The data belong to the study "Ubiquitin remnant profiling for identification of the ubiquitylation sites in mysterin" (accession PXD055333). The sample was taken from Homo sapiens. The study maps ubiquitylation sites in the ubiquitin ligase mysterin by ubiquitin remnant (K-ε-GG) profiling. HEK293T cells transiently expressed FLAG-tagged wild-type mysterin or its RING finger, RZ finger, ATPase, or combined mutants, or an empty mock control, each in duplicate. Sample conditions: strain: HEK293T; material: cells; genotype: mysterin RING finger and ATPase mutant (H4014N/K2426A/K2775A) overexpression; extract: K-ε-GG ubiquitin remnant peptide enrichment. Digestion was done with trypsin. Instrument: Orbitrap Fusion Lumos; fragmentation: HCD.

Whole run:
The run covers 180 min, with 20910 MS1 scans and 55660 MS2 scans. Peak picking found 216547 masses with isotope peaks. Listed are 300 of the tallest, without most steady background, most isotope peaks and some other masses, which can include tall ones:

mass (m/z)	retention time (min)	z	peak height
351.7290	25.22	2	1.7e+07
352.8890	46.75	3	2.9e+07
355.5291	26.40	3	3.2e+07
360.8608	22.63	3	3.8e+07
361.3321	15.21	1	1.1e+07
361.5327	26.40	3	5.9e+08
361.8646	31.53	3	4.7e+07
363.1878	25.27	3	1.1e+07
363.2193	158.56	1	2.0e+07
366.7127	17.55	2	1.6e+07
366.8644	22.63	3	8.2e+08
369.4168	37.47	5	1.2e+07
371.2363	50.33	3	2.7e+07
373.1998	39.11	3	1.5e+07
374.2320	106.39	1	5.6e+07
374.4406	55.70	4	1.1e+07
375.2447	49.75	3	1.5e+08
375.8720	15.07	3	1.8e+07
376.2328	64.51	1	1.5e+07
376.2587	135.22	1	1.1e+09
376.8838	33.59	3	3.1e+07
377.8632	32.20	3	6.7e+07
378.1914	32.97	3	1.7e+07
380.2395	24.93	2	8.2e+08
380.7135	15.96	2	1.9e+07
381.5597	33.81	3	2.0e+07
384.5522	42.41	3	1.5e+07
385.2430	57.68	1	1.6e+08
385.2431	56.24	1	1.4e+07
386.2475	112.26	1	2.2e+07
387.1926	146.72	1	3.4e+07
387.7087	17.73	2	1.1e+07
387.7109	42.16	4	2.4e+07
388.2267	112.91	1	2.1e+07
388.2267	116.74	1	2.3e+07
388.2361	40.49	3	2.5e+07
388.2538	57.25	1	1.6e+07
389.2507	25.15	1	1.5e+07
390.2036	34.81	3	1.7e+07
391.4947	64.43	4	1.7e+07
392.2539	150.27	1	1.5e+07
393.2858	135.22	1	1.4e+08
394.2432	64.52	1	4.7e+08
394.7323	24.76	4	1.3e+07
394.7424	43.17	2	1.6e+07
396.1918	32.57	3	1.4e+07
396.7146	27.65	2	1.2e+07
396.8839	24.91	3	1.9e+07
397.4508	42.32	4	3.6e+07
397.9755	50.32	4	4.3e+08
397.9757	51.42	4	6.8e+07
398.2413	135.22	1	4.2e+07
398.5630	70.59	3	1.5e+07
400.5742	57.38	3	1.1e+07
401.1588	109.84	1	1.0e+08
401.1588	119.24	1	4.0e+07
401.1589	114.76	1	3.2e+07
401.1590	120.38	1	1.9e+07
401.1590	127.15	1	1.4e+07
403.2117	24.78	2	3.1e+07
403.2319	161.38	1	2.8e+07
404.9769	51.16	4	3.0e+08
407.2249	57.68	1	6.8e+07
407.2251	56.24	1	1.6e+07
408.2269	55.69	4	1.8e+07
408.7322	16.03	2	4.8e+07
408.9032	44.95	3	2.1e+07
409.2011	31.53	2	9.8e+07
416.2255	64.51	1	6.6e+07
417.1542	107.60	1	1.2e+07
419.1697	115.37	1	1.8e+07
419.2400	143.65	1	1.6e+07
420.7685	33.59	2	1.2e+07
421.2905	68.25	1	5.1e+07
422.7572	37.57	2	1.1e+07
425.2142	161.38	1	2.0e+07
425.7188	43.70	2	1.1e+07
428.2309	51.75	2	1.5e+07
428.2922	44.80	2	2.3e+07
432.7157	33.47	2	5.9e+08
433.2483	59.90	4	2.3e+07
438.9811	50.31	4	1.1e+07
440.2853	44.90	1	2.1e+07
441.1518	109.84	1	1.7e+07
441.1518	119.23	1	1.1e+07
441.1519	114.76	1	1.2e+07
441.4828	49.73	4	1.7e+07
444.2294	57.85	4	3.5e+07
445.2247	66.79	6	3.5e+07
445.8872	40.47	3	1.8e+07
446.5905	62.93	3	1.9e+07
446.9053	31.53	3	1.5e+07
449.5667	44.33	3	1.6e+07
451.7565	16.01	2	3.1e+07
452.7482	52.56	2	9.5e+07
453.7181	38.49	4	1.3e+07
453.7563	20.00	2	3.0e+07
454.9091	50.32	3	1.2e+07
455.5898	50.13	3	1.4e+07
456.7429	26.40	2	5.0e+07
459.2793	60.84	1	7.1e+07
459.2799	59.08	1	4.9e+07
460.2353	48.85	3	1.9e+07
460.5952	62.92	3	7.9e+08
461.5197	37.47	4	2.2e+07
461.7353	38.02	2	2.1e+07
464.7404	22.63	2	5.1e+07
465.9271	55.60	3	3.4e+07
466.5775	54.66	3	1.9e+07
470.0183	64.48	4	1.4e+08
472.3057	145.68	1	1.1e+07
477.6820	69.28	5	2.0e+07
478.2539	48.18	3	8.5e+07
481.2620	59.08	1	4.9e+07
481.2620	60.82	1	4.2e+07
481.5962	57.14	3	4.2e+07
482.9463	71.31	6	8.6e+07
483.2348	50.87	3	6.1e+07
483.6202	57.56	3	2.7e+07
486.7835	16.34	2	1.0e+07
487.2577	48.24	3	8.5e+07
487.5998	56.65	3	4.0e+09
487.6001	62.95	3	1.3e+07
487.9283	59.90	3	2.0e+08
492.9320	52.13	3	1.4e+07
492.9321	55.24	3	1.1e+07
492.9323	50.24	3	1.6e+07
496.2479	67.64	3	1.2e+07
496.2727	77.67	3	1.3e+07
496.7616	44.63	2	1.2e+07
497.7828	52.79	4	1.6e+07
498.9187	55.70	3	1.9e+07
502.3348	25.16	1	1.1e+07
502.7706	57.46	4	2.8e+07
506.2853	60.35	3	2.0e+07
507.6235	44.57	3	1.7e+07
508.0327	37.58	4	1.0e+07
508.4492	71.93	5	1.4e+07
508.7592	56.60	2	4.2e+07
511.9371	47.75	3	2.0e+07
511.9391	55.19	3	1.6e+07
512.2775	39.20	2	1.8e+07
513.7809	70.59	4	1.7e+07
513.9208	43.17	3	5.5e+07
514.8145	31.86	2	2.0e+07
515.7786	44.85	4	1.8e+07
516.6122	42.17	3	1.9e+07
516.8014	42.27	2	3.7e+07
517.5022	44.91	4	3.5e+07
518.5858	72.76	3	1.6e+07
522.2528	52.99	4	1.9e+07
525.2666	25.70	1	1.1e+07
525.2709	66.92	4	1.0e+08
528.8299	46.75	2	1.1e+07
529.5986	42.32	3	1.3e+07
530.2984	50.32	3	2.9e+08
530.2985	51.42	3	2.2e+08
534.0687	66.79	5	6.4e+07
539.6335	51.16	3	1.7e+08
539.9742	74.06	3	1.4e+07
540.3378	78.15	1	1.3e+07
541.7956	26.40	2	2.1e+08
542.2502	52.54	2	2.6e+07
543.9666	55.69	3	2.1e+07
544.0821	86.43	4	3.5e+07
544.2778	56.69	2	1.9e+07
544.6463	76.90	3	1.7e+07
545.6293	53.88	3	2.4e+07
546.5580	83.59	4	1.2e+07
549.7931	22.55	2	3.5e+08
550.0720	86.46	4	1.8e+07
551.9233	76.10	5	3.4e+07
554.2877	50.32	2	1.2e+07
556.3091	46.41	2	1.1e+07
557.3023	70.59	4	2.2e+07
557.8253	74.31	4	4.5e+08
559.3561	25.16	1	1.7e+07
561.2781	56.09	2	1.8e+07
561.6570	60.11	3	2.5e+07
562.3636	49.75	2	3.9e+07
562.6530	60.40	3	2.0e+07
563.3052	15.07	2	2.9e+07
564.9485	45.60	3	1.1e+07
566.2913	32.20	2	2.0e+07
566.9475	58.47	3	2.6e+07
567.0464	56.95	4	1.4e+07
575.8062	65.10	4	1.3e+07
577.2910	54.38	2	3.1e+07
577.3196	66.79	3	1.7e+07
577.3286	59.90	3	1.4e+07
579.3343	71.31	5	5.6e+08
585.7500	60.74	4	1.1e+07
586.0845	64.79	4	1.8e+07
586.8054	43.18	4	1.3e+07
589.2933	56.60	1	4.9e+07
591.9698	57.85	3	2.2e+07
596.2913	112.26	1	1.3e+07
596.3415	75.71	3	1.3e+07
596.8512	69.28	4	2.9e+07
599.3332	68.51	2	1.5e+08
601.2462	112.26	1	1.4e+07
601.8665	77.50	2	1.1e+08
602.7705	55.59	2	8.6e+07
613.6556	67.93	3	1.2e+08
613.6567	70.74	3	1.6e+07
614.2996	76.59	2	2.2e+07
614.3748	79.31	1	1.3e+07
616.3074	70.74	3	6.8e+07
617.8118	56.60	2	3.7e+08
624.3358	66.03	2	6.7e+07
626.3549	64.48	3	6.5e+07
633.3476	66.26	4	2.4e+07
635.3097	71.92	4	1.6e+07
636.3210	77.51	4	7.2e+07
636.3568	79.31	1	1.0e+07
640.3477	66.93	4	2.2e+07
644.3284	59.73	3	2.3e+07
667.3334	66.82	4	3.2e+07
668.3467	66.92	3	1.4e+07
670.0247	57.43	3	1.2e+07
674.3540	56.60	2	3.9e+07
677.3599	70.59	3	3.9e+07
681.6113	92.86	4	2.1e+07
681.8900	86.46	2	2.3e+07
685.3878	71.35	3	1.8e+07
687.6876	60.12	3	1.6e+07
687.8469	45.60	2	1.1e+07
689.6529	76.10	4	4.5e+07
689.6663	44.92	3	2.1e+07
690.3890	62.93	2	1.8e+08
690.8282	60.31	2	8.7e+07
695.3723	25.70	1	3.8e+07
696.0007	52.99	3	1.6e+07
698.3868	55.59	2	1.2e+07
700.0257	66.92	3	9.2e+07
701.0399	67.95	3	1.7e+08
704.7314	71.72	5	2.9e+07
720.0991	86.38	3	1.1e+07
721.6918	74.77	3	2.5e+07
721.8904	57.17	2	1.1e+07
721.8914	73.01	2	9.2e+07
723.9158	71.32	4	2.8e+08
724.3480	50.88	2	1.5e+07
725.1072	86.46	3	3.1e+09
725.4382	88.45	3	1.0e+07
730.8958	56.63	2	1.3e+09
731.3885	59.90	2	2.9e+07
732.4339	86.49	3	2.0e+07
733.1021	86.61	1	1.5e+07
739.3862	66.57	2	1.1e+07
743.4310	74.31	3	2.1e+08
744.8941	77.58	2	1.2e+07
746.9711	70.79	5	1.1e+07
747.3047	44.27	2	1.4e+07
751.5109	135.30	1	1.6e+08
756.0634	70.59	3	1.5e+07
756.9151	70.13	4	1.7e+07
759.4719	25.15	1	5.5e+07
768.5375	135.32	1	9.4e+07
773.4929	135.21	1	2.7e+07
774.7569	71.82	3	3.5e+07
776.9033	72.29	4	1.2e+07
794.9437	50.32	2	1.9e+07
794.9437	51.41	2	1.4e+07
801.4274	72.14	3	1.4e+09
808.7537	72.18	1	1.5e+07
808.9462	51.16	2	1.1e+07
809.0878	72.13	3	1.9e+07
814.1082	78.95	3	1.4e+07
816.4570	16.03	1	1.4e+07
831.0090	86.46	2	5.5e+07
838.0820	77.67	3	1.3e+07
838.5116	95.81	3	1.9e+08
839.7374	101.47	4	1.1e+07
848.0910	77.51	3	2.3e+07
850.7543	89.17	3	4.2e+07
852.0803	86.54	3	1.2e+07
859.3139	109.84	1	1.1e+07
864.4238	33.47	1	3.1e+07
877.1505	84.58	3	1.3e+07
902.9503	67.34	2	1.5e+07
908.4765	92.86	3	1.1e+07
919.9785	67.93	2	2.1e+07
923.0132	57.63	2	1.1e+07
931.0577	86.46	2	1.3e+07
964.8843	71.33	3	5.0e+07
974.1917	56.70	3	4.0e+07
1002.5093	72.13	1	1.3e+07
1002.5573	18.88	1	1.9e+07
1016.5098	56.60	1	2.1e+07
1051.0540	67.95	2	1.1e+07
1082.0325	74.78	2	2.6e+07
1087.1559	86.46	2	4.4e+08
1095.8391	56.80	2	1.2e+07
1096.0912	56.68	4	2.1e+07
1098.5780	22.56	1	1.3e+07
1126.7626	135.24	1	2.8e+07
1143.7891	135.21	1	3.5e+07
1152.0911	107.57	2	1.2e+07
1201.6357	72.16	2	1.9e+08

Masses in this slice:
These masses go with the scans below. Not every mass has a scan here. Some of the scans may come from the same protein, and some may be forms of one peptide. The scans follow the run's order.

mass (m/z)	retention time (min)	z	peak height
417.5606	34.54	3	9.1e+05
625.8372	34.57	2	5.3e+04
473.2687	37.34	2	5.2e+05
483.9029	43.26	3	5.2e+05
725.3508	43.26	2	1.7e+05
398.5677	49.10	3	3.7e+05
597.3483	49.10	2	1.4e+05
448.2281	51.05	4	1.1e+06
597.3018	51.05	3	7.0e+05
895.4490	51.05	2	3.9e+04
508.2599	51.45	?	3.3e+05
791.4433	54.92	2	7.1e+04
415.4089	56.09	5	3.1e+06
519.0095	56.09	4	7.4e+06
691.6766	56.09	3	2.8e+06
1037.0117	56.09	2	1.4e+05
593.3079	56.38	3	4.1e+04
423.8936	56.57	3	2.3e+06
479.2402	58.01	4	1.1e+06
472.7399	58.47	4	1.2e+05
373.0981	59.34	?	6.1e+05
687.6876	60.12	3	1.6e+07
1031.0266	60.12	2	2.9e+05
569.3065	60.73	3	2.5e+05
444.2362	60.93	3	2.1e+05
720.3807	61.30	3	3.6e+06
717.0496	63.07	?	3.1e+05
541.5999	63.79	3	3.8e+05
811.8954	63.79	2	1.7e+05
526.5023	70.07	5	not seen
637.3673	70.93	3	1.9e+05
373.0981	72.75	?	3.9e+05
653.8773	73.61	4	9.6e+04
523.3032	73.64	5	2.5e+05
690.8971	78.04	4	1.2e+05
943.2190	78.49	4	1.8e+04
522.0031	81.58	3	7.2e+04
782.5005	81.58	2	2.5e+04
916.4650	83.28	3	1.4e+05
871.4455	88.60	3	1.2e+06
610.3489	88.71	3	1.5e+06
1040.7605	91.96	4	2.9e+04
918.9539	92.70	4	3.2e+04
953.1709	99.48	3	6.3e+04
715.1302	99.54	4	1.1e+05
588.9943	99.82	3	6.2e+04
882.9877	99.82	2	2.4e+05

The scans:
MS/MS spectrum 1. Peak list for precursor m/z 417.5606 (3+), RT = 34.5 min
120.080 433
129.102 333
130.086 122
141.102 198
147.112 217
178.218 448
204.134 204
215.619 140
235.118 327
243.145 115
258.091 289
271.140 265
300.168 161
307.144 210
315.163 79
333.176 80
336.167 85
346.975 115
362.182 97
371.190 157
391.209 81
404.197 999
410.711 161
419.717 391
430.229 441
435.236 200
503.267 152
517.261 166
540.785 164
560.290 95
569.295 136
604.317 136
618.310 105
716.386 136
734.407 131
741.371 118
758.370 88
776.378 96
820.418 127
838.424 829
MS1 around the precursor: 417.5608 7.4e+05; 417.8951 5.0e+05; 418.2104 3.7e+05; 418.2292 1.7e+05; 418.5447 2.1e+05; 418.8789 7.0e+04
Top candidate: IGK[GG]PHTVPC[Carbamidomethyl]K - 99%
Marked peaks:
| m/z | ion |
|---|---|
| 129.102 | y1-H2O |
| 130.086 | y1-NH3 |
| 147.112 | y1 |
| 235.118 | PH internal |
| 258.091 | PC[Carbamidomethyl] internal |
| 300.168 | GK[GG] internal |
| 307.144 | y2 |
| 336.167 | PHT internal |
| 362.182 | y6-H2O++ |
| 371.190 | y6++ |
| 404.197 | y3 |
| 410.711 | y7-H2O++ |
| 419.717 | y7++ |
| 435.236 | PHTV internal |
| 503.267 | y4 |
| 540.785 | y8++ |
| 560.290 | y9-H2O++ |
| 569.295 | y9++ |
| 604.317 | y5 |
| 741.371 | y6 |
| 820.418 | y7-H2O |
| 838.424 | y7 |

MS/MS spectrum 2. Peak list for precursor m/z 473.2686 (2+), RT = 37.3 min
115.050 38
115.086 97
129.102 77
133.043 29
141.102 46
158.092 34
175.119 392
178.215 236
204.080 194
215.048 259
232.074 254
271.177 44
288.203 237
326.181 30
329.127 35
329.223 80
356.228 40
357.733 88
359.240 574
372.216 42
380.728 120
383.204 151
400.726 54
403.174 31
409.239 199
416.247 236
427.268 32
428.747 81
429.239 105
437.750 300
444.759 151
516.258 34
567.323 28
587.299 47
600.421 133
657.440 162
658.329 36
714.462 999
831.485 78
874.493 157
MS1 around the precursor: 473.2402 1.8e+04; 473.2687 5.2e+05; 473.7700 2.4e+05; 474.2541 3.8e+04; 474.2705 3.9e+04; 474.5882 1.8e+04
Top candidate: AC[Carbamidomethyl]K[GG]LAIR - 99%
Marked peaks:
| m/z | ion |
|---|---|
| 133.043 | imm(C(cam)) |
| 158.092 | y1-NH3 |
| 175.119 | y1 |
| 204.080 | a2 |
| 232.074 | b2 |
| 271.177 | y2-NH3 |
| 288.203 | y2 |
| 356.228 | K[GG]L internal |
| 357.733 | y5++ |
| 359.240 | y3 |
| 403.174 | C[Carbamidomethyl]K[GG] internal |
| 427.268 | K[GG]LA internal |
| 429.239 | y6-NH3++ |
| 437.750 | y6++ |
| 516.258 | C[Carbamidomethyl]K[GG]L internal |
| 587.299 | b4 |
| 658.329 | b5 |
| 714.462 | y5 |
| 874.493 | y6 |

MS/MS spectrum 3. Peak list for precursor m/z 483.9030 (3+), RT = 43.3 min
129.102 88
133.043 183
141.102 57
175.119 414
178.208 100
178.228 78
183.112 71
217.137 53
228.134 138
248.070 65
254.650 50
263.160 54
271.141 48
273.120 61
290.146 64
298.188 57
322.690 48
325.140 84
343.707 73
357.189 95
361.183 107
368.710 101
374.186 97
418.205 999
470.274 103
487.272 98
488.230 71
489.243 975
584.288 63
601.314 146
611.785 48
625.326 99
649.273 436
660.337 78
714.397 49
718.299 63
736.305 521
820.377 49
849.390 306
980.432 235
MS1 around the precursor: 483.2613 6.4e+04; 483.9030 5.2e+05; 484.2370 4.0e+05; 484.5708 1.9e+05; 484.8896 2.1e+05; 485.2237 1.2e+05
Top candidate: INK[GG]MLSC[Carbamidomethyl]AGADR - 99%
Marked peaks:
| m/z | ion |
|---|---|
| 133.043 | imm(C(cam)) |
| 175.119 | y1 |
| 228.134 | b2 |
| 248.070 | SC[Carbamidomethyl] internal |
| 273.120 | y2-NH3 |
| 290.146 | y2 |
| 325.140 | y6++ |
| 357.189 | NK[GG] internal |
| 361.183 | y3 |
| 374.186 | K[GG]M internal |
| 418.205 | y4 |
| 470.274 | b3 |
| 487.272 | K[GG]ML internal |
| 488.230 | NK[GG]M internal |
| 489.243 | y5 |
| 584.288 | b4-NH3 |
| 601.314 | b4 |
| 611.785 | y10++ |
| 649.273 | y6 |
| 714.397 | b5 |
| 718.299 | y7-H2O |
| 736.305 | y7 |
| 849.390 | y8 |
| 980.432 | y9 |

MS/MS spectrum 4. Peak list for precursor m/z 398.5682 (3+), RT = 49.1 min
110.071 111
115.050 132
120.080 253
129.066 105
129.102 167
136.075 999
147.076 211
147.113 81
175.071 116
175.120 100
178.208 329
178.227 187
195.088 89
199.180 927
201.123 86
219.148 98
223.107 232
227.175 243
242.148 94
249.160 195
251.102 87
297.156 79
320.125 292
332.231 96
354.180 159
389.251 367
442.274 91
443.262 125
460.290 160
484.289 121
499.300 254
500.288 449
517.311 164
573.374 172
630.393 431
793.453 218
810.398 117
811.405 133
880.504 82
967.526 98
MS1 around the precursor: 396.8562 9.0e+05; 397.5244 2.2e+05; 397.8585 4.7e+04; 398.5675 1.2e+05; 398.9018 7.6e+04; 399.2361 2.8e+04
Top candidate: LLSSYLQK[GG]K - 99%
Marked peaks:
| m/z | ion |
|---|---|
| 129.102 | y1-H2O |
| 136.075 | imm(Y) |
| 147.076 | SS-CO internal |
| 147.113 | y1 |
| 175.071 | SS internal |
| 199.180 | a2 |
| 201.123 | LS internal |
| 223.107 | SY-CO internal |
| 227.175 | b2 |
| 242.148 | LQ internal |
| 251.102 | SY internal |
| 389.251 | y2 |
| 484.289 | LQK[GG] internal |
| 499.300 | y3-H2O |
| 500.288 | y3-NH3 |
| 517.311 | y3 |
| 630.393 | y4 |
| 793.453 | y5 |
| 967.526 | y7 |

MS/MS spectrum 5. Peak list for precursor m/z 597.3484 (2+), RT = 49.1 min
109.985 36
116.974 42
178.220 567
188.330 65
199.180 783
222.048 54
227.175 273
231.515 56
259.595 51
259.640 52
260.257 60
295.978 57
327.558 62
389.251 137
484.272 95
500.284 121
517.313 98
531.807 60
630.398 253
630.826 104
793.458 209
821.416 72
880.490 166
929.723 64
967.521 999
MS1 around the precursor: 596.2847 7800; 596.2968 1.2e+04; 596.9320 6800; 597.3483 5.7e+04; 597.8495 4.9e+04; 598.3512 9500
Same neutral mass as scan 4, in a different charge state and at about the same time. The peaks in common include scan 4's b2, y2, y3, y4, y5 and y7.
Top candidate: LLSSYLQK[GG]K - 65%; LLSSYLQKK[GG] - 30%
The doubt is over which residue is modified.
Marked peaks for the leading candidate:
| m/z | ion |
|---|---|
| 199.180 | a2 |
| 227.175 | b2 |
| 389.251 | y2 |
| 484.272 | y7++ |
| 500.284 | y3-NH3 |
| 517.313 | y3 |
| 531.807 | y8-H2O++ |
| 630.398 | y4 |
| 793.458 | y5 |
| 880.490 | y6 |
| 967.521 | y7 |

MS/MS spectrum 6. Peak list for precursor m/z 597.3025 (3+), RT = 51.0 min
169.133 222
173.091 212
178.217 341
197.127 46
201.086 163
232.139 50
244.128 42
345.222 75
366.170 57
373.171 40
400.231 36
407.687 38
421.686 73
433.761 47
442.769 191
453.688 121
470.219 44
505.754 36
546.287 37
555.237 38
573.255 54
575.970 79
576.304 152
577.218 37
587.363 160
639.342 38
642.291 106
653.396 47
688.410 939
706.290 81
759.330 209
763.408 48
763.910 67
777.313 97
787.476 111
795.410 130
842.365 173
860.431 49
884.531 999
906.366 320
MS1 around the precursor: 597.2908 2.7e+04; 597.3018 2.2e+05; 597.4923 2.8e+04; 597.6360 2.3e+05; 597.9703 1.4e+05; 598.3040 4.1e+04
Top candidate: AEDKEWM[Oxidation]PVTK[GG]LGR - 99%
Marked peaks:
| m/z | ion |
|---|---|
| 169.133 | PV-CO internal |
| 173.091 | a2 |
| 197.127 | PV internal |
| 201.086 | b2 |
| 232.139 | y2 |
| 244.128 | DK internal |
| 345.222 | y3 |
| 373.171 | EDK internal |
| 433.761 | y7-H2O++ |
| 442.769 | y7++ |
| 453.688 | b7++ |
| 555.237 | b5-H2O |
| 573.255 | b5 |
| 575.970 | precursor-CH4SO+++ |
| 576.304 | precursor-CH4SO+++ isotope |
| 587.363 | y4 |
| 653.396 | PVTK[GG]L internal |
| 688.410 | y5 |
| 759.330 | b6 |
| 763.408 | y12-CH4SO++ |
| 763.910 | y12-CH4SO++ isotope |
| 787.476 | y6 |
| 795.410 | y12++ |
| 842.365 | b7-CH4SO |
| 884.531 | y7 |
| 906.366 | b7 |

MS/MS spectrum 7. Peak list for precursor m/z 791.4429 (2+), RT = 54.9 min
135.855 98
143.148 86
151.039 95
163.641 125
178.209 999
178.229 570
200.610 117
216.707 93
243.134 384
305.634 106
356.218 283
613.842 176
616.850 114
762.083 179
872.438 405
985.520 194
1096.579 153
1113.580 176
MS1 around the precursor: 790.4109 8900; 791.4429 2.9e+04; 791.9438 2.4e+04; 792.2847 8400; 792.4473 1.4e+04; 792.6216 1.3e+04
Top candidate: LEILQIHTK[GG]NMK - 80%; LEILQIHTKNMK[GG] - 10%
The doubt is over which residue is modified.
Marked peaks for the leading candidate:
| m/z | ion |
|---|---|
| 243.134 | b2 |
| 356.218 | b3 |
| 613.842 | y9++ |
| 872.438 | y6 |
| 985.520 | y7 |
| 1113.580 | y8 |

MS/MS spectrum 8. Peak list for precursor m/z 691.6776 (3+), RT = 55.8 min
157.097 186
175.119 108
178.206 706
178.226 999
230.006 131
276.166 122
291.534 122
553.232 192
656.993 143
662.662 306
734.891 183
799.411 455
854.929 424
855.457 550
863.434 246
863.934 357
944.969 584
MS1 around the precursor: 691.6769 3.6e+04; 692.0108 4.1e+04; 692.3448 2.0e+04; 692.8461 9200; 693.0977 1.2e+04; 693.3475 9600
Top candidate: SPYQEFTDHLVK[GG]THTR - 90%
Marked peaks:
| m/z | ion |
|---|---|
| 157.097 | a2 |
| 175.119 | y1 |
| 276.166 | y2 |
| 553.232 | b9++ |
| 662.662 | y15+++ |
| 734.891 | y11++ |
| 799.411 | y12++ |
| 854.929 | y13-NH3++ |
| 863.434 | y13++ |
| 863.934 | y13++ isotope |
| 944.969 | y14++ |

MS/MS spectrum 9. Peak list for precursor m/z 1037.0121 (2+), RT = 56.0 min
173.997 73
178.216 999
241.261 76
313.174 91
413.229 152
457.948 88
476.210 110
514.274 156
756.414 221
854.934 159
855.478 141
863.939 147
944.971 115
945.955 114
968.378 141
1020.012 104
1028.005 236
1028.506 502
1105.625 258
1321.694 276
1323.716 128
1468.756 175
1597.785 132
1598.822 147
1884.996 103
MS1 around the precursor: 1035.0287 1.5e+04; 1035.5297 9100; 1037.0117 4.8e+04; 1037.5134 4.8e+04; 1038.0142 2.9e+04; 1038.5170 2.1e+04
Top candidate: SPYQEFTDHLVK[GG]THTR - 99%
Marked peaks:
| m/z | ion |
|---|---|
| 413.229 | y3 |
| 476.210 | b4 |
| 514.274 | y4 |
| 756.414 | y5 |
| 854.934 | y13-NH3++ |
| 855.478 | y6 |
| 944.971 | y14++ |
| 1028.005 | precursor-H2O++ |
| 1028.506 | precursor-NH3++ |
| 1105.625 | y8 |
| 1321.694 | y10 |
| 1468.756 | y11 |
| 1597.785 | y12 |

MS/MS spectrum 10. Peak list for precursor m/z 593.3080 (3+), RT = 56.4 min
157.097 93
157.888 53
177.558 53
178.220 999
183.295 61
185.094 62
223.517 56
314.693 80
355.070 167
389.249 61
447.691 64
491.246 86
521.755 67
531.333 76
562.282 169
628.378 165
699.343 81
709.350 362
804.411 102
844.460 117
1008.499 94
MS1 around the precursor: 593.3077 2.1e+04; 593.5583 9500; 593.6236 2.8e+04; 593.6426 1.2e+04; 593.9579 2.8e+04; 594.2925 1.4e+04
Top candidate: EFK[GG]SQSIDTPGVISR - 60%; something else - 40%
Marked peaks:
| m/z | ion |
|---|---|
| 314.693 | y6++ |
| 531.333 | y5 |
| 628.378 | y6 |
| 844.460 | y8 |

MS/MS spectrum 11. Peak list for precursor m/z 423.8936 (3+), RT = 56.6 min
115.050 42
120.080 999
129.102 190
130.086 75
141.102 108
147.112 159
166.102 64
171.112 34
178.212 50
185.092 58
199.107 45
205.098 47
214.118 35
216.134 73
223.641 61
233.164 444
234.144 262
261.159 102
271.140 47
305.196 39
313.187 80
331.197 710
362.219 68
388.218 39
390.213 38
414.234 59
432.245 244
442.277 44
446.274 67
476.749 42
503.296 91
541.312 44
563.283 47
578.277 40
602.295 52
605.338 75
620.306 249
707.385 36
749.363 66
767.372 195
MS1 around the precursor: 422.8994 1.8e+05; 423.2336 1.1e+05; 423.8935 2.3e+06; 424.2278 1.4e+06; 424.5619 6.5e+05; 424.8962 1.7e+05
Top candidate: FLK[GG]FGMTPSK - 99%
Marked peaks:
| m/z | ion |
|---|---|
| 120.080 | imm(F) |
| 129.102 | y1-H2O |
| 130.086 | y1-NH3 |
| 147.112 | y1 |
| 166.102 | y3++ |
| 171.112 | TP-CO internal |
| 185.092 | PS internal |
| 199.107 | TP internal |
| 205.098 | FG internal |
| 216.134 | y2-H2O |
| 233.164 | a2 |
| 234.144 | y2 |
| 261.159 | b2 |
| 313.187 | y3-H2O |
| 331.197 | y3 |
| 362.219 | K[GG]F-CO internal |
| 390.213 | K[GG]F internal |
| 414.234 | y4-H2O |
| 432.245 | y4 |
| 503.296 | b3 |
| 563.283 | y5 |
| 578.277 | K[GG]FGM internal |
| 602.295 | y6-H2O |
| 620.306 | y6 |
| 707.385 | b5 |
| 749.363 | y7-H2O |
| 767.372 | y7 |

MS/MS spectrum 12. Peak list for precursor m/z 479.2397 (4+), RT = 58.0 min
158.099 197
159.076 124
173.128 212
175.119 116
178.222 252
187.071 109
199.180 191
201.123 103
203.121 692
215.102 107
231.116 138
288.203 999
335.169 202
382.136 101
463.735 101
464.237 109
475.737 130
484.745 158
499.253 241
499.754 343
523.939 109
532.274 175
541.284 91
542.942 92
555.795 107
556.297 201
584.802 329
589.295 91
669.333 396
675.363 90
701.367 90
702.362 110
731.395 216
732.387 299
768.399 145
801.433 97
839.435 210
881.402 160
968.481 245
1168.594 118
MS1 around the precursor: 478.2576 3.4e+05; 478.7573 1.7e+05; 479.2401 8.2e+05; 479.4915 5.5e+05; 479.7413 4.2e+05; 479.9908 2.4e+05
Top candidate: MVDASK[GG]SIEAVHEDIR - 99%
Marked peaks:
| m/z | ion |
|---|---|
| 159.076 | AS internal |
| 173.128 | SI-CO internal |
| 175.119 | y1 |
| 187.071 | DA internal |
| 201.123 | SI internal |
| 203.121 | a2 |
| 215.102 | VD internal |
| 231.116 | b2 |
| 288.203 | y2 |
| 335.169 | y5++ |
| 382.136 | HED internal |
| 475.737 | y8-H2O++ |
| 484.745 | y8++ |
| 532.274 | y4 |
| 541.284 | y9++ |
| 584.802 | y10++ |
| 669.333 | y5 |
| 768.399 | y6 |
| 839.435 | y7 |
| 968.481 | y8 |
| 1168.594 | y10 |

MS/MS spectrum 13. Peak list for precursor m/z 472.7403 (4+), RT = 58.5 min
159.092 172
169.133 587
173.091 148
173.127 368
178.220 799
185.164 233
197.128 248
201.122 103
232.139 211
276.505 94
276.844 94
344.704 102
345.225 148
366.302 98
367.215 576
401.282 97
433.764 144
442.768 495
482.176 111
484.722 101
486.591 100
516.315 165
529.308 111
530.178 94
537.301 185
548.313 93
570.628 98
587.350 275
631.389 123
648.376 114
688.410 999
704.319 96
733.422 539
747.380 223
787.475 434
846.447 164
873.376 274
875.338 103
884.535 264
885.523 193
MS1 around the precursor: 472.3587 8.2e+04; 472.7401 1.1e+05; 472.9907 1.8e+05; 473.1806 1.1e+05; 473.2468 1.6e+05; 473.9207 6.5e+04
Top candidate: AEDK[GG]EWMPVTK[GG]LGR - 35%; something else - 65%
Marked peaks:
| m/z | ion |
|---|---|
| 159.092 | imm(W) |
| 173.091 | a2 |
| 232.139 | y2 |
| 344.704 | y5++ |
| 345.225 | y3 |
| 433.764 | y7-H2O++ |
| 442.768 | y7++ |
| 688.410 | y5 |
| 787.475 | y6 |
| 873.376 | b6 |
| 884.535 | y7 |

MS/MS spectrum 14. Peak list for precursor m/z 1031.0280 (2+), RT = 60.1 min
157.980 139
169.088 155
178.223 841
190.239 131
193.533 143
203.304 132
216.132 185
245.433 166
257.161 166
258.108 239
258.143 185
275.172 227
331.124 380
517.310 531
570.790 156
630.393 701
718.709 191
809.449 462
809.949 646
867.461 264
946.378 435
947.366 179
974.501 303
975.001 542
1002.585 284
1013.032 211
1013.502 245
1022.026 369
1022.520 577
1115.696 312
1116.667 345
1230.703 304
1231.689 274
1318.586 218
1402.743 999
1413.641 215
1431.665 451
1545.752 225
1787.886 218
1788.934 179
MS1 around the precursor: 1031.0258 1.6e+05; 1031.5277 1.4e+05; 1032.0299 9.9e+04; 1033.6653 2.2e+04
Top candidate: [Acetyl]-ASGADSKGDDLSTAILK[GG]QK - 99%
Marked peaks:
| m/z | ion |
|---|---|
| 257.161 | y2-H2O |
| 258.108 | b3 |
| 258.143 | y2-NH3 |
| 275.172 | y2 |
| 331.124 | SGAD internal |
| 517.310 | y3 |
| 630.393 | y4 |
| 809.449 | y14++ |
| 809.949 | y14++ isotope |
| 946.378 | b10 |
| 974.501 | y18++ |
| 975.001 | y18++ isotope |
| 1002.585 | y8 |
| 1022.026 | precursor-H2O++ |
| 1022.520 | precursor-NH3++ |
| 1115.696 | y9 |
| 1230.703 | y10 |
| 1318.586 | b14 |
| 1402.743 | y12 |
| 1413.641 | b15-H2O |
| 1431.665 | b15 |

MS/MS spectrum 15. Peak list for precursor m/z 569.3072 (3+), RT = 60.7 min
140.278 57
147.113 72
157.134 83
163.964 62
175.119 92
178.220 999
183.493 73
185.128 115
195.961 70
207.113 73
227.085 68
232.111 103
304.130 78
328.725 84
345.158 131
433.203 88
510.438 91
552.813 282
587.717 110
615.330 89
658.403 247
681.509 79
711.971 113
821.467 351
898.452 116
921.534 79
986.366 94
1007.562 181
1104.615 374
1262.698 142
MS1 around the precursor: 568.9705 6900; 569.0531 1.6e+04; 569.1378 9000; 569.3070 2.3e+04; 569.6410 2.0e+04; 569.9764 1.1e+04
Top candidate: IAC[Carbamidomethyl]VSAPSVYQK[GG]LR - 99%
Marked peaks:
| m/z | ion |
|---|---|
| 157.134 | a2 |
| 175.119 | y1 |
| 185.128 | b2 |
| 345.158 | b3 |
| 552.813 | y8++ |
| 658.403 | y4 |
| 821.467 | y5 |
| 1007.562 | y7 |
| 1104.615 | y8 |
| 1262.698 | y10 |

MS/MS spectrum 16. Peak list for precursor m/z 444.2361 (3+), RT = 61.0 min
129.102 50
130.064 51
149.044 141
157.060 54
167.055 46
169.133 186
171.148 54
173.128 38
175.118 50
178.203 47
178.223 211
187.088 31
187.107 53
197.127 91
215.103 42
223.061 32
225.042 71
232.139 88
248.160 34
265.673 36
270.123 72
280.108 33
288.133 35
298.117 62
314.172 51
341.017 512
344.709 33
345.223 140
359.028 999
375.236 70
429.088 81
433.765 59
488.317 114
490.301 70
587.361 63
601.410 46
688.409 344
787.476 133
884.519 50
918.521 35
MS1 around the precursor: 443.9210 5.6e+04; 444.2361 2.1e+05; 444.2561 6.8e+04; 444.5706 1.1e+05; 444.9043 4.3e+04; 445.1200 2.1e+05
Against scan 6, this peptide measures about 459.20 Da lighter. Shared peaks include that scan's y2, y3, y4, y5 and y6.
Top candidate: EWMPVTK[GG]LGR - 99%
Marked peaks:
| m/z | ion |
|---|---|
| 175.118 | y1 |
| 232.139 | y2 |
| 288.133 | a2 |
| 298.117 | b2-H2O |
| 344.709 | y5++ |
| 345.223 | y3 |
| 433.765 | y7-H2O++ |
| 587.361 | y4 |
| 688.409 | y5 |
| 787.476 | y6 |

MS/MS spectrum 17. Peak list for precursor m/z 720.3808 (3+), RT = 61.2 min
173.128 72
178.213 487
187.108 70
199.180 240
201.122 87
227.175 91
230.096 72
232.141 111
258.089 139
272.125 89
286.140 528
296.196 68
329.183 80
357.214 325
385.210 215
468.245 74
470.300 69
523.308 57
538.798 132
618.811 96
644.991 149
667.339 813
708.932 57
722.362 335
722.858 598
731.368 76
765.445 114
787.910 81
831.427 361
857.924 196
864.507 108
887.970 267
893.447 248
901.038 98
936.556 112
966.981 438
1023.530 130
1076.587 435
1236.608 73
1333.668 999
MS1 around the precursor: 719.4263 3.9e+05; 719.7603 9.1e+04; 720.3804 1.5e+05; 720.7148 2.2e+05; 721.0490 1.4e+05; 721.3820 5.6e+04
Top candidate: LGDVISIQPC[Carbamidomethyl]PDVK[GG]YGKR - 65%; LGDVISIQPC[Carbamidomethyl]PDVKYGK[GG]R - 30%
The doubt is over which residue is modified.
Marked peaks for the leading candidate:
| m/z | ion |
|---|---|
| 173.128 | IS-CO internal |
| 201.122 | IS internal |
| 230.096 | PC[Carbamidomethyl]-CO internal |
| 258.089 | PC[Carbamidomethyl] internal |
| 272.125 | GDV internal |
| 286.140 | b3 |
| 329.183 | SIQ internal |
| 357.214 | a4 |
| 385.210 | b4 |
| 538.798 | y8++ |
| 618.811 | y9++ |
| 667.339 | y10++ |
| 722.362 | y11-H2O++ |
| 722.858 | y11-NH3++ |
| 731.368 | y11++ |
| 765.445 | y5 |
| 787.910 | y12++ |
| 831.427 | y13++ |
| 864.507 | y6 |
| 887.970 | y14++ |
| 1023.530 | y17++ |
| 1076.587 | y8 |
| 1236.608 | y9 |
| 1333.668 | y10 |

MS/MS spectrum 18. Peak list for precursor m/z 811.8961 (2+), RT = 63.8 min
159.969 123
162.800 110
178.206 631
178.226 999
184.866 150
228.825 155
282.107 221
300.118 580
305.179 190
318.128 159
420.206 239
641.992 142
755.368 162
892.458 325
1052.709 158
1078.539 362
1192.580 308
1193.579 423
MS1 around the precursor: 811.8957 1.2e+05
Top candidate: DTTLNWK[GG]MVDASK - 99%
Marked peaks:
| m/z | ion |
|---|---|
| 300.118 | b3-H2O |
| 305.179 | y3 |
| 318.128 | b3 |
| 420.206 | y4 |
| 892.458 | y7 |
| 1078.539 | y8 |
| 1192.580 | y9 |
| 1193.579 | y9 isotope |

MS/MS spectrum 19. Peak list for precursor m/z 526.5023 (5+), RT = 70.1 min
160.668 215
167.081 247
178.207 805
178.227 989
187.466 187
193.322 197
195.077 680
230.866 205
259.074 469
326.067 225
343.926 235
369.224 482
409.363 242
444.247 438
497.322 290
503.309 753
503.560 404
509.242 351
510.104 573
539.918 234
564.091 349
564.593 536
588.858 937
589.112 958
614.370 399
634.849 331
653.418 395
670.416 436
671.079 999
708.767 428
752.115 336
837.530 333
Top candidate: EM[Oxidation]VELPLRHPALFK[GG]AIGVKPPR - 90%
Marked peaks:
| m/z | ion |
|---|---|
| 259.074 | b2-H2O |
| 369.224 | y3 |
| 497.322 | y4 |
| 503.309 | y13+++ |
| 653.418 | y6 |
| 670.416 | y11++ |
| 671.079 | y17+++ |
| 708.767 | y18+++ |
| 837.530 | y8 |

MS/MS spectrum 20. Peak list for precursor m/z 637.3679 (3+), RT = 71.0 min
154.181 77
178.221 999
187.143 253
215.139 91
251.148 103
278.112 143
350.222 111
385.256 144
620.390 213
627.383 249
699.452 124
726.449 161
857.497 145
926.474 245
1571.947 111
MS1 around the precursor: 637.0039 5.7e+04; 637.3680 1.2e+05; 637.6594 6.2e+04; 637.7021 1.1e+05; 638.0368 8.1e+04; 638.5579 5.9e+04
Top candidate: K[GG]QLAQIKEMVELPLR - 45%; KQLAQIK[GG]EMVELPLR - 40%
The doubt is over which residue is modified.
Marked peaks for the leading candidate:
| m/z | ion |
|---|---|
| 385.256 | y3 |
| 627.383 | y5 |
| 726.449 | y6 |
| 857.497 | y7 |

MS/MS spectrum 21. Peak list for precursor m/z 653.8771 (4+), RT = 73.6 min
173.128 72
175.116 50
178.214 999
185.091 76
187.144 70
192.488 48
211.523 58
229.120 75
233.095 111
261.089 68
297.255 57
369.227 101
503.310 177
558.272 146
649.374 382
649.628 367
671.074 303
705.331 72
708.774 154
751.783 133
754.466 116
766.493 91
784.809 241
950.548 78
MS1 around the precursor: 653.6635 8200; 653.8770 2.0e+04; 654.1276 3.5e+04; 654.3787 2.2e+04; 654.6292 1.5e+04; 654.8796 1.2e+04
Against scan 19, this peptide measures about 16.00 Da lighter. Recurring here: scan 19's y3, y13+++, y17+++ and y18+++.
Top candidate: EMVELPLRHPALFK[GG]AIGVKPPR - 85%; something else - 15%
Marked peaks:
| m/z | ion |
|---|---|
| 175.116 | y1 |
| 229.120 | VE internal |
| 233.095 | a2 |
| 261.089 | b2 |
| 369.227 | y3 |
| 503.310 | y13+++ |
| 649.374 | precursor-H2O++++ |
| 649.628 | precursor-NH3++++ |
| 671.074 | y17+++ |
| 708.774 | y18+++ |
| 751.783 | y19+++ |
| 754.466 | y13++ |
| 766.493 | y7 |
| 784.809 | y20+++ |

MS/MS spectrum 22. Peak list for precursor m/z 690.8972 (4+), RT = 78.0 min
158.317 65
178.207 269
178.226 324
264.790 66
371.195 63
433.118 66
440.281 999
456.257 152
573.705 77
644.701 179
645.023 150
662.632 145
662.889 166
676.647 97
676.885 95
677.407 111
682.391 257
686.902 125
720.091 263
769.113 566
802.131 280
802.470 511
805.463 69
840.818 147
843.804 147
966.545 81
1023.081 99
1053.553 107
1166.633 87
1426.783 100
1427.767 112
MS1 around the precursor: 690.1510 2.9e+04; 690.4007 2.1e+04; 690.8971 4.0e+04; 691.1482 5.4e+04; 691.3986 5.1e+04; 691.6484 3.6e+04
Top candidate: K[GG]NVFIIGATNRPDIIDPAILRPGR - 90%
Marked peaks:
| m/z | ion |
|---|---|
| 440.281 | y8++ |
| 456.257 | b3 |
| 644.701 | y18+++ |
| 682.391 | y19+++ |
| 720.091 | y20+++ |
| 769.113 | y21+++ |
| 802.131 | y22+++ |
| 802.470 | y22+++ isotope |
| 843.804 | b22+++ |
| 966.545 | y18++ |
| 1023.081 | y19++ |

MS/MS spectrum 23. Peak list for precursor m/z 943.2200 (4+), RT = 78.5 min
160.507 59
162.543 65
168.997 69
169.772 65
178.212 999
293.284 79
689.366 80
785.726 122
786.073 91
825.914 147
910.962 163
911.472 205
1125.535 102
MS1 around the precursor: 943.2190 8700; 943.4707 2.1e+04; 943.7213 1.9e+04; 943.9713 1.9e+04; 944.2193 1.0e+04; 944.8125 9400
Top candidate: AVEFK[GG]VVETDPSPYC[Carbamidomethyl]IVAPDTVIHC[Carbamidomethyl]EGEPIKR - 60%; something else - 40%
Marked peaks:
| m/z | ion |
|---|---|
| 689.366 | b5 |
| 825.914 | y14++ |
| 910.962 | y16++ |
| 911.472 | y16++ isotope |
| 1125.535 | y9 |

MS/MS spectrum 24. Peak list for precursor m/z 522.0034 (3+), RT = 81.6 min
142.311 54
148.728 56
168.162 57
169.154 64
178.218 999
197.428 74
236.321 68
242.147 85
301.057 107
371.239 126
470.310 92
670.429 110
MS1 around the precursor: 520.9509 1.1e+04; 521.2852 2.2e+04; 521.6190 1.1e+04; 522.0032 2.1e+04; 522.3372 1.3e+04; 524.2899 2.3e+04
Top candidate: GAIILAK[GG]LSIVPVR - 90%
Marked peaks:
| m/z | ion |
|---|---|
| 242.147 | b3 |
| 371.239 | y3 |
| 470.310 | y4 |
| 670.429 | y6 |

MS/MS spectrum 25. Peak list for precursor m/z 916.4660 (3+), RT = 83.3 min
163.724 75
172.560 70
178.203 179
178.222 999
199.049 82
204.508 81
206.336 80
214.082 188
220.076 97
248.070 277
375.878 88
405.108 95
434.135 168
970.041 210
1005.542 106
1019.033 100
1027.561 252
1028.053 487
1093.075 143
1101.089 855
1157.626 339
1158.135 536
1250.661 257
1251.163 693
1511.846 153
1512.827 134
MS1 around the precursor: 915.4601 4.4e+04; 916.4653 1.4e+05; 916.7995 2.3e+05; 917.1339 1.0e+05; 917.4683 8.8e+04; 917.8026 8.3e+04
Top candidate: unidentified

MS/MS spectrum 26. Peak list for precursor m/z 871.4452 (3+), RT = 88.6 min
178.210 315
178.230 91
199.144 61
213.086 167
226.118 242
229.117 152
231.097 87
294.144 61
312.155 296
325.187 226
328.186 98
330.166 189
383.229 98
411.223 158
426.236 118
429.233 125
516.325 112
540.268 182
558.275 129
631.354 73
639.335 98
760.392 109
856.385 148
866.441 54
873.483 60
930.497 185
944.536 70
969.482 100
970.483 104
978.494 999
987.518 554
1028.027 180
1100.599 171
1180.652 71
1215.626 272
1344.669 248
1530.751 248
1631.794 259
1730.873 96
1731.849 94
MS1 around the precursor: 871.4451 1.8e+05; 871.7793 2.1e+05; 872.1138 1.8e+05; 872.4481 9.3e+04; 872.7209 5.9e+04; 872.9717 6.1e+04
Top candidate: ETVVEVPQVTWEDIGGLEDVK[GG]R - 99%
Marked peaks:
| m/z | ion |
|---|---|
| 199.144 | VV internal |
| 213.086 | b2-H2O |
| 226.118 | PQ internal |
| 229.117 | VE internal |
| 231.097 | b2 |
| 312.155 | b3-H2O |
| 325.187 | VPQ internal |
| 328.186 | VVE internal |
| 330.166 | b3 |
| 411.223 | b4-H2O |
| 426.236 | PQVT internal |
| 429.233 | b4 |
| 516.325 | y3 |
| 540.268 | b5-H2O |
| 558.275 | b5 |
| 631.354 | y4 |
| 639.335 | b6-H2O |
| 760.392 | y5 |
| 873.483 | y6 |
| 930.497 | y7 |
| 969.482 | y16-H2O++ |
| 970.483 | y8-NH3 |
| 978.494 | y16++ |
| 987.518 | y8 |
| 1028.027 | y17++ |
| 1100.599 | y9 |
| 1215.626 | y10 |
| 1344.669 | y11 |
| 1530.751 | y12 |
| 1631.794 | y13 |
| 1730.873 | y14 |

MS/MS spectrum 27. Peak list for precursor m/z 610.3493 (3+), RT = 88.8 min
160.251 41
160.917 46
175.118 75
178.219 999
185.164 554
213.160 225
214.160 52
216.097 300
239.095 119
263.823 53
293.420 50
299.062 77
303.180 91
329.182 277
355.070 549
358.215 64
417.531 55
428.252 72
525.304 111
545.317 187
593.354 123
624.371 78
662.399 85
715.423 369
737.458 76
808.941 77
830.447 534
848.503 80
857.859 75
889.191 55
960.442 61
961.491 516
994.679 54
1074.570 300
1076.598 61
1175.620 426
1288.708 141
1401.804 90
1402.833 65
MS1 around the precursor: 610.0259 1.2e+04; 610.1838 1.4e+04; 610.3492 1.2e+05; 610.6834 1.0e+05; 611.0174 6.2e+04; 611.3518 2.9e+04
Top candidate: IVSQLLTLMDGLK[GG]QR - 99%
Marked peaks:
| m/z | ion |
|---|---|
| 175.118 | y1 |
| 185.164 | a2 |
| 213.160 | b2 |
| 216.097 | SQ internal |
| 303.180 | y2 |
| 329.182 | SQL internal |
| 358.215 | y5++ |
| 428.252 | b4 |
| 545.317 | y3 |
| 715.423 | y5 |
| 737.458 | b7-H2O |
| 808.941 | y13++ |
| 830.447 | y6 |
| 961.491 | y7 |
| 1074.570 | y8 |
| 1175.620 | y9 |
| 1288.708 | y10 |
| 1401.804 | y11 |

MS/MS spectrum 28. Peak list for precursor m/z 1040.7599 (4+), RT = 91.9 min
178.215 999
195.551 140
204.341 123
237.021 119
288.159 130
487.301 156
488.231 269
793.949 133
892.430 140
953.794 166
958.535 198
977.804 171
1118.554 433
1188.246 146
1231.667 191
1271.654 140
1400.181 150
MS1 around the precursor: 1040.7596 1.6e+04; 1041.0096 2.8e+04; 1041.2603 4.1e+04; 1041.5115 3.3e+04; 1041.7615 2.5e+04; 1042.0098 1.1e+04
Top candidate: NMK[GG]LADDVDLEQVANETHGHVGADLAALC[Carbamidomethyl]SEAALQAIR - 60%; something else - 40%
Marked peaks:
| m/z | ion |
|---|---|
| 487.301 | y4 |
| 488.231 | b3 |
| 958.535 | y9 |
| 977.804 | y28+++ |
| 1118.554 | y10 |
| 1231.667 | y11 |

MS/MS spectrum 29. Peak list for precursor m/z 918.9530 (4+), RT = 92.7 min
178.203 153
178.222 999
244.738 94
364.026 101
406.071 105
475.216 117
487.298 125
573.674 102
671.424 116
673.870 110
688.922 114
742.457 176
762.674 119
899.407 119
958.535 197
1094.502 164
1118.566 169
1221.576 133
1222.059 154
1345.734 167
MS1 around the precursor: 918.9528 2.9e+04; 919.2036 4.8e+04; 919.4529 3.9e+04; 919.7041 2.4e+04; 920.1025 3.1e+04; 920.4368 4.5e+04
Top candidate: LADDVDLEQVANETHGHVGADLAALC[Carbamidomethyl]SEAALQAIR - 60%; something else - 40%
Marked peaks:
| m/z | ion |
|---|---|
| 487.298 | y4 |
| 671.424 | y6 |
| 742.457 | y7 |
| 958.535 | y9 |
| 1118.566 | y10 |
| 1221.576 | b24++ |

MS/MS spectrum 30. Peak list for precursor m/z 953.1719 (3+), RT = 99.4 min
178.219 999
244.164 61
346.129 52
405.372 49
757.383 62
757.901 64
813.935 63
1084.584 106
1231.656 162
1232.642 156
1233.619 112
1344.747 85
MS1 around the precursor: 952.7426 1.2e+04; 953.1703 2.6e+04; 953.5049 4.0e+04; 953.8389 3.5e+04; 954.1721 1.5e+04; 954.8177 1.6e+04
Top candidate: K[GG]AFEEAEKNAPAIIFIDELDAIAPK - 40%; KAFEEAEK[GG]NAPAIIFIDELDAIAPK - 20%; something else - 40%
The doubt is over which residue is modified.
Marked peaks for the leading candidate:
| m/z | ion |
|---|---|
| 244.164 | y2 |
| 757.383 | b13++ |
| 813.935 | b14++ |
| 1084.584 | y10 |
| 1231.656 | y11 |
| 1344.747 | y12 |

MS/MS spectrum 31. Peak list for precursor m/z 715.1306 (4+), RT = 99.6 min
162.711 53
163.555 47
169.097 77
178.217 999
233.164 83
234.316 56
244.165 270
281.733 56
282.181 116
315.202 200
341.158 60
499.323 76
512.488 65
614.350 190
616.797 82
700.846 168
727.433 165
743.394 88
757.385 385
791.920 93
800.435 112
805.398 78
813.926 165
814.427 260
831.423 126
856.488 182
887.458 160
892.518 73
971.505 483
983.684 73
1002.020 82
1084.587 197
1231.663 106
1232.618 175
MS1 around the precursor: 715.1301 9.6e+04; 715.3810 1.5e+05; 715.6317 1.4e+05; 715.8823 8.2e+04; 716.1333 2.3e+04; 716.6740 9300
Top candidate: K[GG]AFEEAEKNAPAIIFIDELDAIAPK - 55%; KAFEEAEK[GG]NAPAIIFIDELDAIAPK - 45%
The doubt is over which residue is modified.
Marked peaks for the leading candidate:
| m/z | ion |
|---|---|
| 169.097 | AP internal |
| 244.165 | y2 |
| 282.181 | PAI internal |
| 315.202 | y3 |
| 499.323 | y5 |
| 614.350 | y6 |
| 616.797 | b10++ |
| 700.846 | b12++ |
| 727.433 | y7 |
| 757.385 | b13++ |
| 813.926 | b14++ |
| 814.427 | b14++ isotope |
| 887.458 | b15++ |
| 971.505 | y9 |
| 1084.587 | y10 |
| 1231.663 | y11 |

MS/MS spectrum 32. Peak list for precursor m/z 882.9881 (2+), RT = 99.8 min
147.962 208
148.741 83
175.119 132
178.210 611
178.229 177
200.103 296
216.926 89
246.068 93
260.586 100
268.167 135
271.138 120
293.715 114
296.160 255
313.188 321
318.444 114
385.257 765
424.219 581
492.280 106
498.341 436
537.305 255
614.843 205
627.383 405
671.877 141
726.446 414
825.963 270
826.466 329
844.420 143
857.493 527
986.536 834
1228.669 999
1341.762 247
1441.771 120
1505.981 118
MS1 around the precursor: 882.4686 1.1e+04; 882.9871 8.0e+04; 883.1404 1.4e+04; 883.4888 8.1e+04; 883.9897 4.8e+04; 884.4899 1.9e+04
Top candidate: [Gln->pyro-Glu]-QLAQIK[GG]EMVELPLR - 99%
Marked peaks:
| m/z | ion |
|---|---|
| 175.119 | y1 |
| 200.103 | AQ internal |
| 268.167 | a3 |
| 296.160 | b3 |
| 313.188 | LAQ internal |
| 385.257 | y3 |
| 424.219 | b4 |
| 498.341 | y4 |
| 537.305 | b5 |
| 614.843 | y9++ |
| 627.383 | y5 |
| 726.446 | y6 |
| 857.493 | y7 |
| 986.536 | y8 |
| 1228.669 | y9 |
| 1341.762 | y10 |

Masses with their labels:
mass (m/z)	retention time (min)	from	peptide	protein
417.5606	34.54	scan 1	IGK[GG]PHTVPC[Carbamidomethyl]K	RPS2
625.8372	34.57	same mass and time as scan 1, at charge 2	IGK[GG]PHTVPC[Carbamidomethyl]K	RPS2
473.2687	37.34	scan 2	AC[Carbamidomethyl]K[GG]LAIR	VCP
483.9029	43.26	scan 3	INK[GG]MLSC[Carbamidomethyl]AGADR	RPL10 (or a close relative)
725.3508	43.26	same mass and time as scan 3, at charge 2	INK[GG]MLSC[Carbamidomethyl]AGADR	RPL10 (or a close relative)
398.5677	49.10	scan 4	LLSSYLQK[GG]K	DTYMK
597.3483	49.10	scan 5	LLSSYLQK[GG]K (site uncertain)	DTYMK
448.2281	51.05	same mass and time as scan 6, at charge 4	AEDKEWM[Oxidation]PVTK[GG]LGR	RPS2
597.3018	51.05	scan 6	AEDKEWM[Oxidation]PVTK[GG]LGR	RPS2
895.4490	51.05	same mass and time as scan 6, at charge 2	AEDKEWM[Oxidation]PVTK[GG]LGR	RPS2
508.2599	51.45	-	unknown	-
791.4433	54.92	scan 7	LEILQIHTK[GG]NMK (site uncertain)	VCP
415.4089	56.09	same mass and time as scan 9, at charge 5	SPYQEFTDHLVK[GG]THTR	RPS2
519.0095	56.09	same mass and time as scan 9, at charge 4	SPYQEFTDHLVK[GG]THTR	RPS2
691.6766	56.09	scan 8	SPYQEFTDHLVK[GG]THTR	RPS2
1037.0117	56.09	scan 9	SPYQEFTDHLVK[GG]THTR	RPS2
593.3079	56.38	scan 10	EFK[GG]SQSIDTPGVISR (uncertain)	SIN3A, if the peptide is right
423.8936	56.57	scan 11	FLK[GG]FGMTPSK	VCP
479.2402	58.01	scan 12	MVDASK[GG]SIEAVHEDIR	DTYMK
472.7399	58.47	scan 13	AEDK[GG]EWMPVTK[GG]LGR (only a guess)	RPS2, if the peptide is right
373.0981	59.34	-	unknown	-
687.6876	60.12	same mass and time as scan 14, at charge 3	[Acetyl]-ASGADSKGDDLSTAILK[GG]QK	VCP
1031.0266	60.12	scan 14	[Acetyl]-ASGADSKGDDLSTAILK[GG]QK	VCP
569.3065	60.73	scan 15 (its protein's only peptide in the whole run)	IAC[Carbamidomethyl]VSAPSVYQK[GG]LR	EEF1AKMT1 (rests on one peptide)
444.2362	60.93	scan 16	EWMPVTK[GG]LGR	RPS2
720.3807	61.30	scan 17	LGDVISIQPC[Carbamidomethyl]PDVK[GG]YGKR (site uncertain)	VCP
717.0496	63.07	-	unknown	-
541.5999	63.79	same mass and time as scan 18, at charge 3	DTTLNWK[GG]MVDASK	DTYMK
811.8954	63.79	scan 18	DTTLNWK[GG]MVDASK	DTYMK
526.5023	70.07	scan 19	EM[Oxidation]VELPLRHPALFK[GG]AIGVKPPR	VCP
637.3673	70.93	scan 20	K[GG]QLAQIKEMVELPLR (site uncertain)	VCP
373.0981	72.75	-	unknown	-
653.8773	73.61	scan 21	EMVELPLRHPALFK[GG]AIGVKPPR	VCP
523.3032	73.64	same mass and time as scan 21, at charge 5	EMVELPLRHPALFK[GG]AIGVKPPR	VCP
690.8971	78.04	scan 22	K[GG]NVFIIGATNRPDIIDPAILRPGR	VCP
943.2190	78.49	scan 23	AVEFK[GG]VVETDPSPYC[Carbamidomethyl]IVAPDTVIHC[Carbamidomethyl]EGEPIKR (uncertain)	VCP, if the peptide is right
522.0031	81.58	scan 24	GAIILAK[GG]LSIVPVR	RPS2
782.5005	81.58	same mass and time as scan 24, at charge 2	GAIILAK[GG]LSIVPVR	RPS2
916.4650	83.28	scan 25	unknown	-
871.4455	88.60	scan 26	ETVVEVPQVTWEDIGGLEDVK[GG]R	VCP
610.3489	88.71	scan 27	IVSQLLTLMDGLK[GG]QR	VCP
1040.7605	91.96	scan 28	NMK[GG]LADDVDLEQVANETHGHVGADLAALC[Carbamidomethyl]SEAALQAIR (uncertain)	VCP, if the peptide is right
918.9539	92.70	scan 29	LADDVDLEQVANETHGHVGADLAALC[Carbamidomethyl]SEAALQAIR (uncertain)	VCP, if the peptide is right
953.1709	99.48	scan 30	K[GG]AFEEAEKNAPAIIFIDELDAIAPK (only a guess)	VCP, if the peptide is right
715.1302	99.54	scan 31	K[GG]AFEEAEKNAPAIIFIDELDAIAPK (site uncertain)	VCP
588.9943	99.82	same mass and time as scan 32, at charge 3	[Gln->pyro-Glu]-QLAQIK[GG]EMVELPLR	VCP
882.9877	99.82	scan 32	[Gln->pyro-Glu]-QLAQIK[GG]EMVELPLR	VCP

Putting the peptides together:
- Scans 1, 6, 8, 9, 16 and 24: 5 peptides of Small ribosomal subunit protein uS5 (RPS2, P15880). These scans cover residues 55-68, 153-166, 174-183 and 264-279 of its 293 residues. Scan 13 may belong here too.
- Scans 2, 7, 11, 14, 17, 19, 20, 21, 22, 26, 27, 31 and 32: 12 peptides of Transitional endoplasmic reticulum ATPase (VCP, P55072). These scans cover residues 2-20, 96-113, 211-239, 288-312, 324-338, 378-389, 466-487, 503-512, 615-638 and 694-700 of its 806 residues. Scans 23, 28, 29 and 30 may belong here too.
- Scans 4, 5, 12 and 18: 3 peptides of Thymidylate kinase (DTYMK, P23919). These scans cover residues 52-60 and 170-192 of its 212 residues.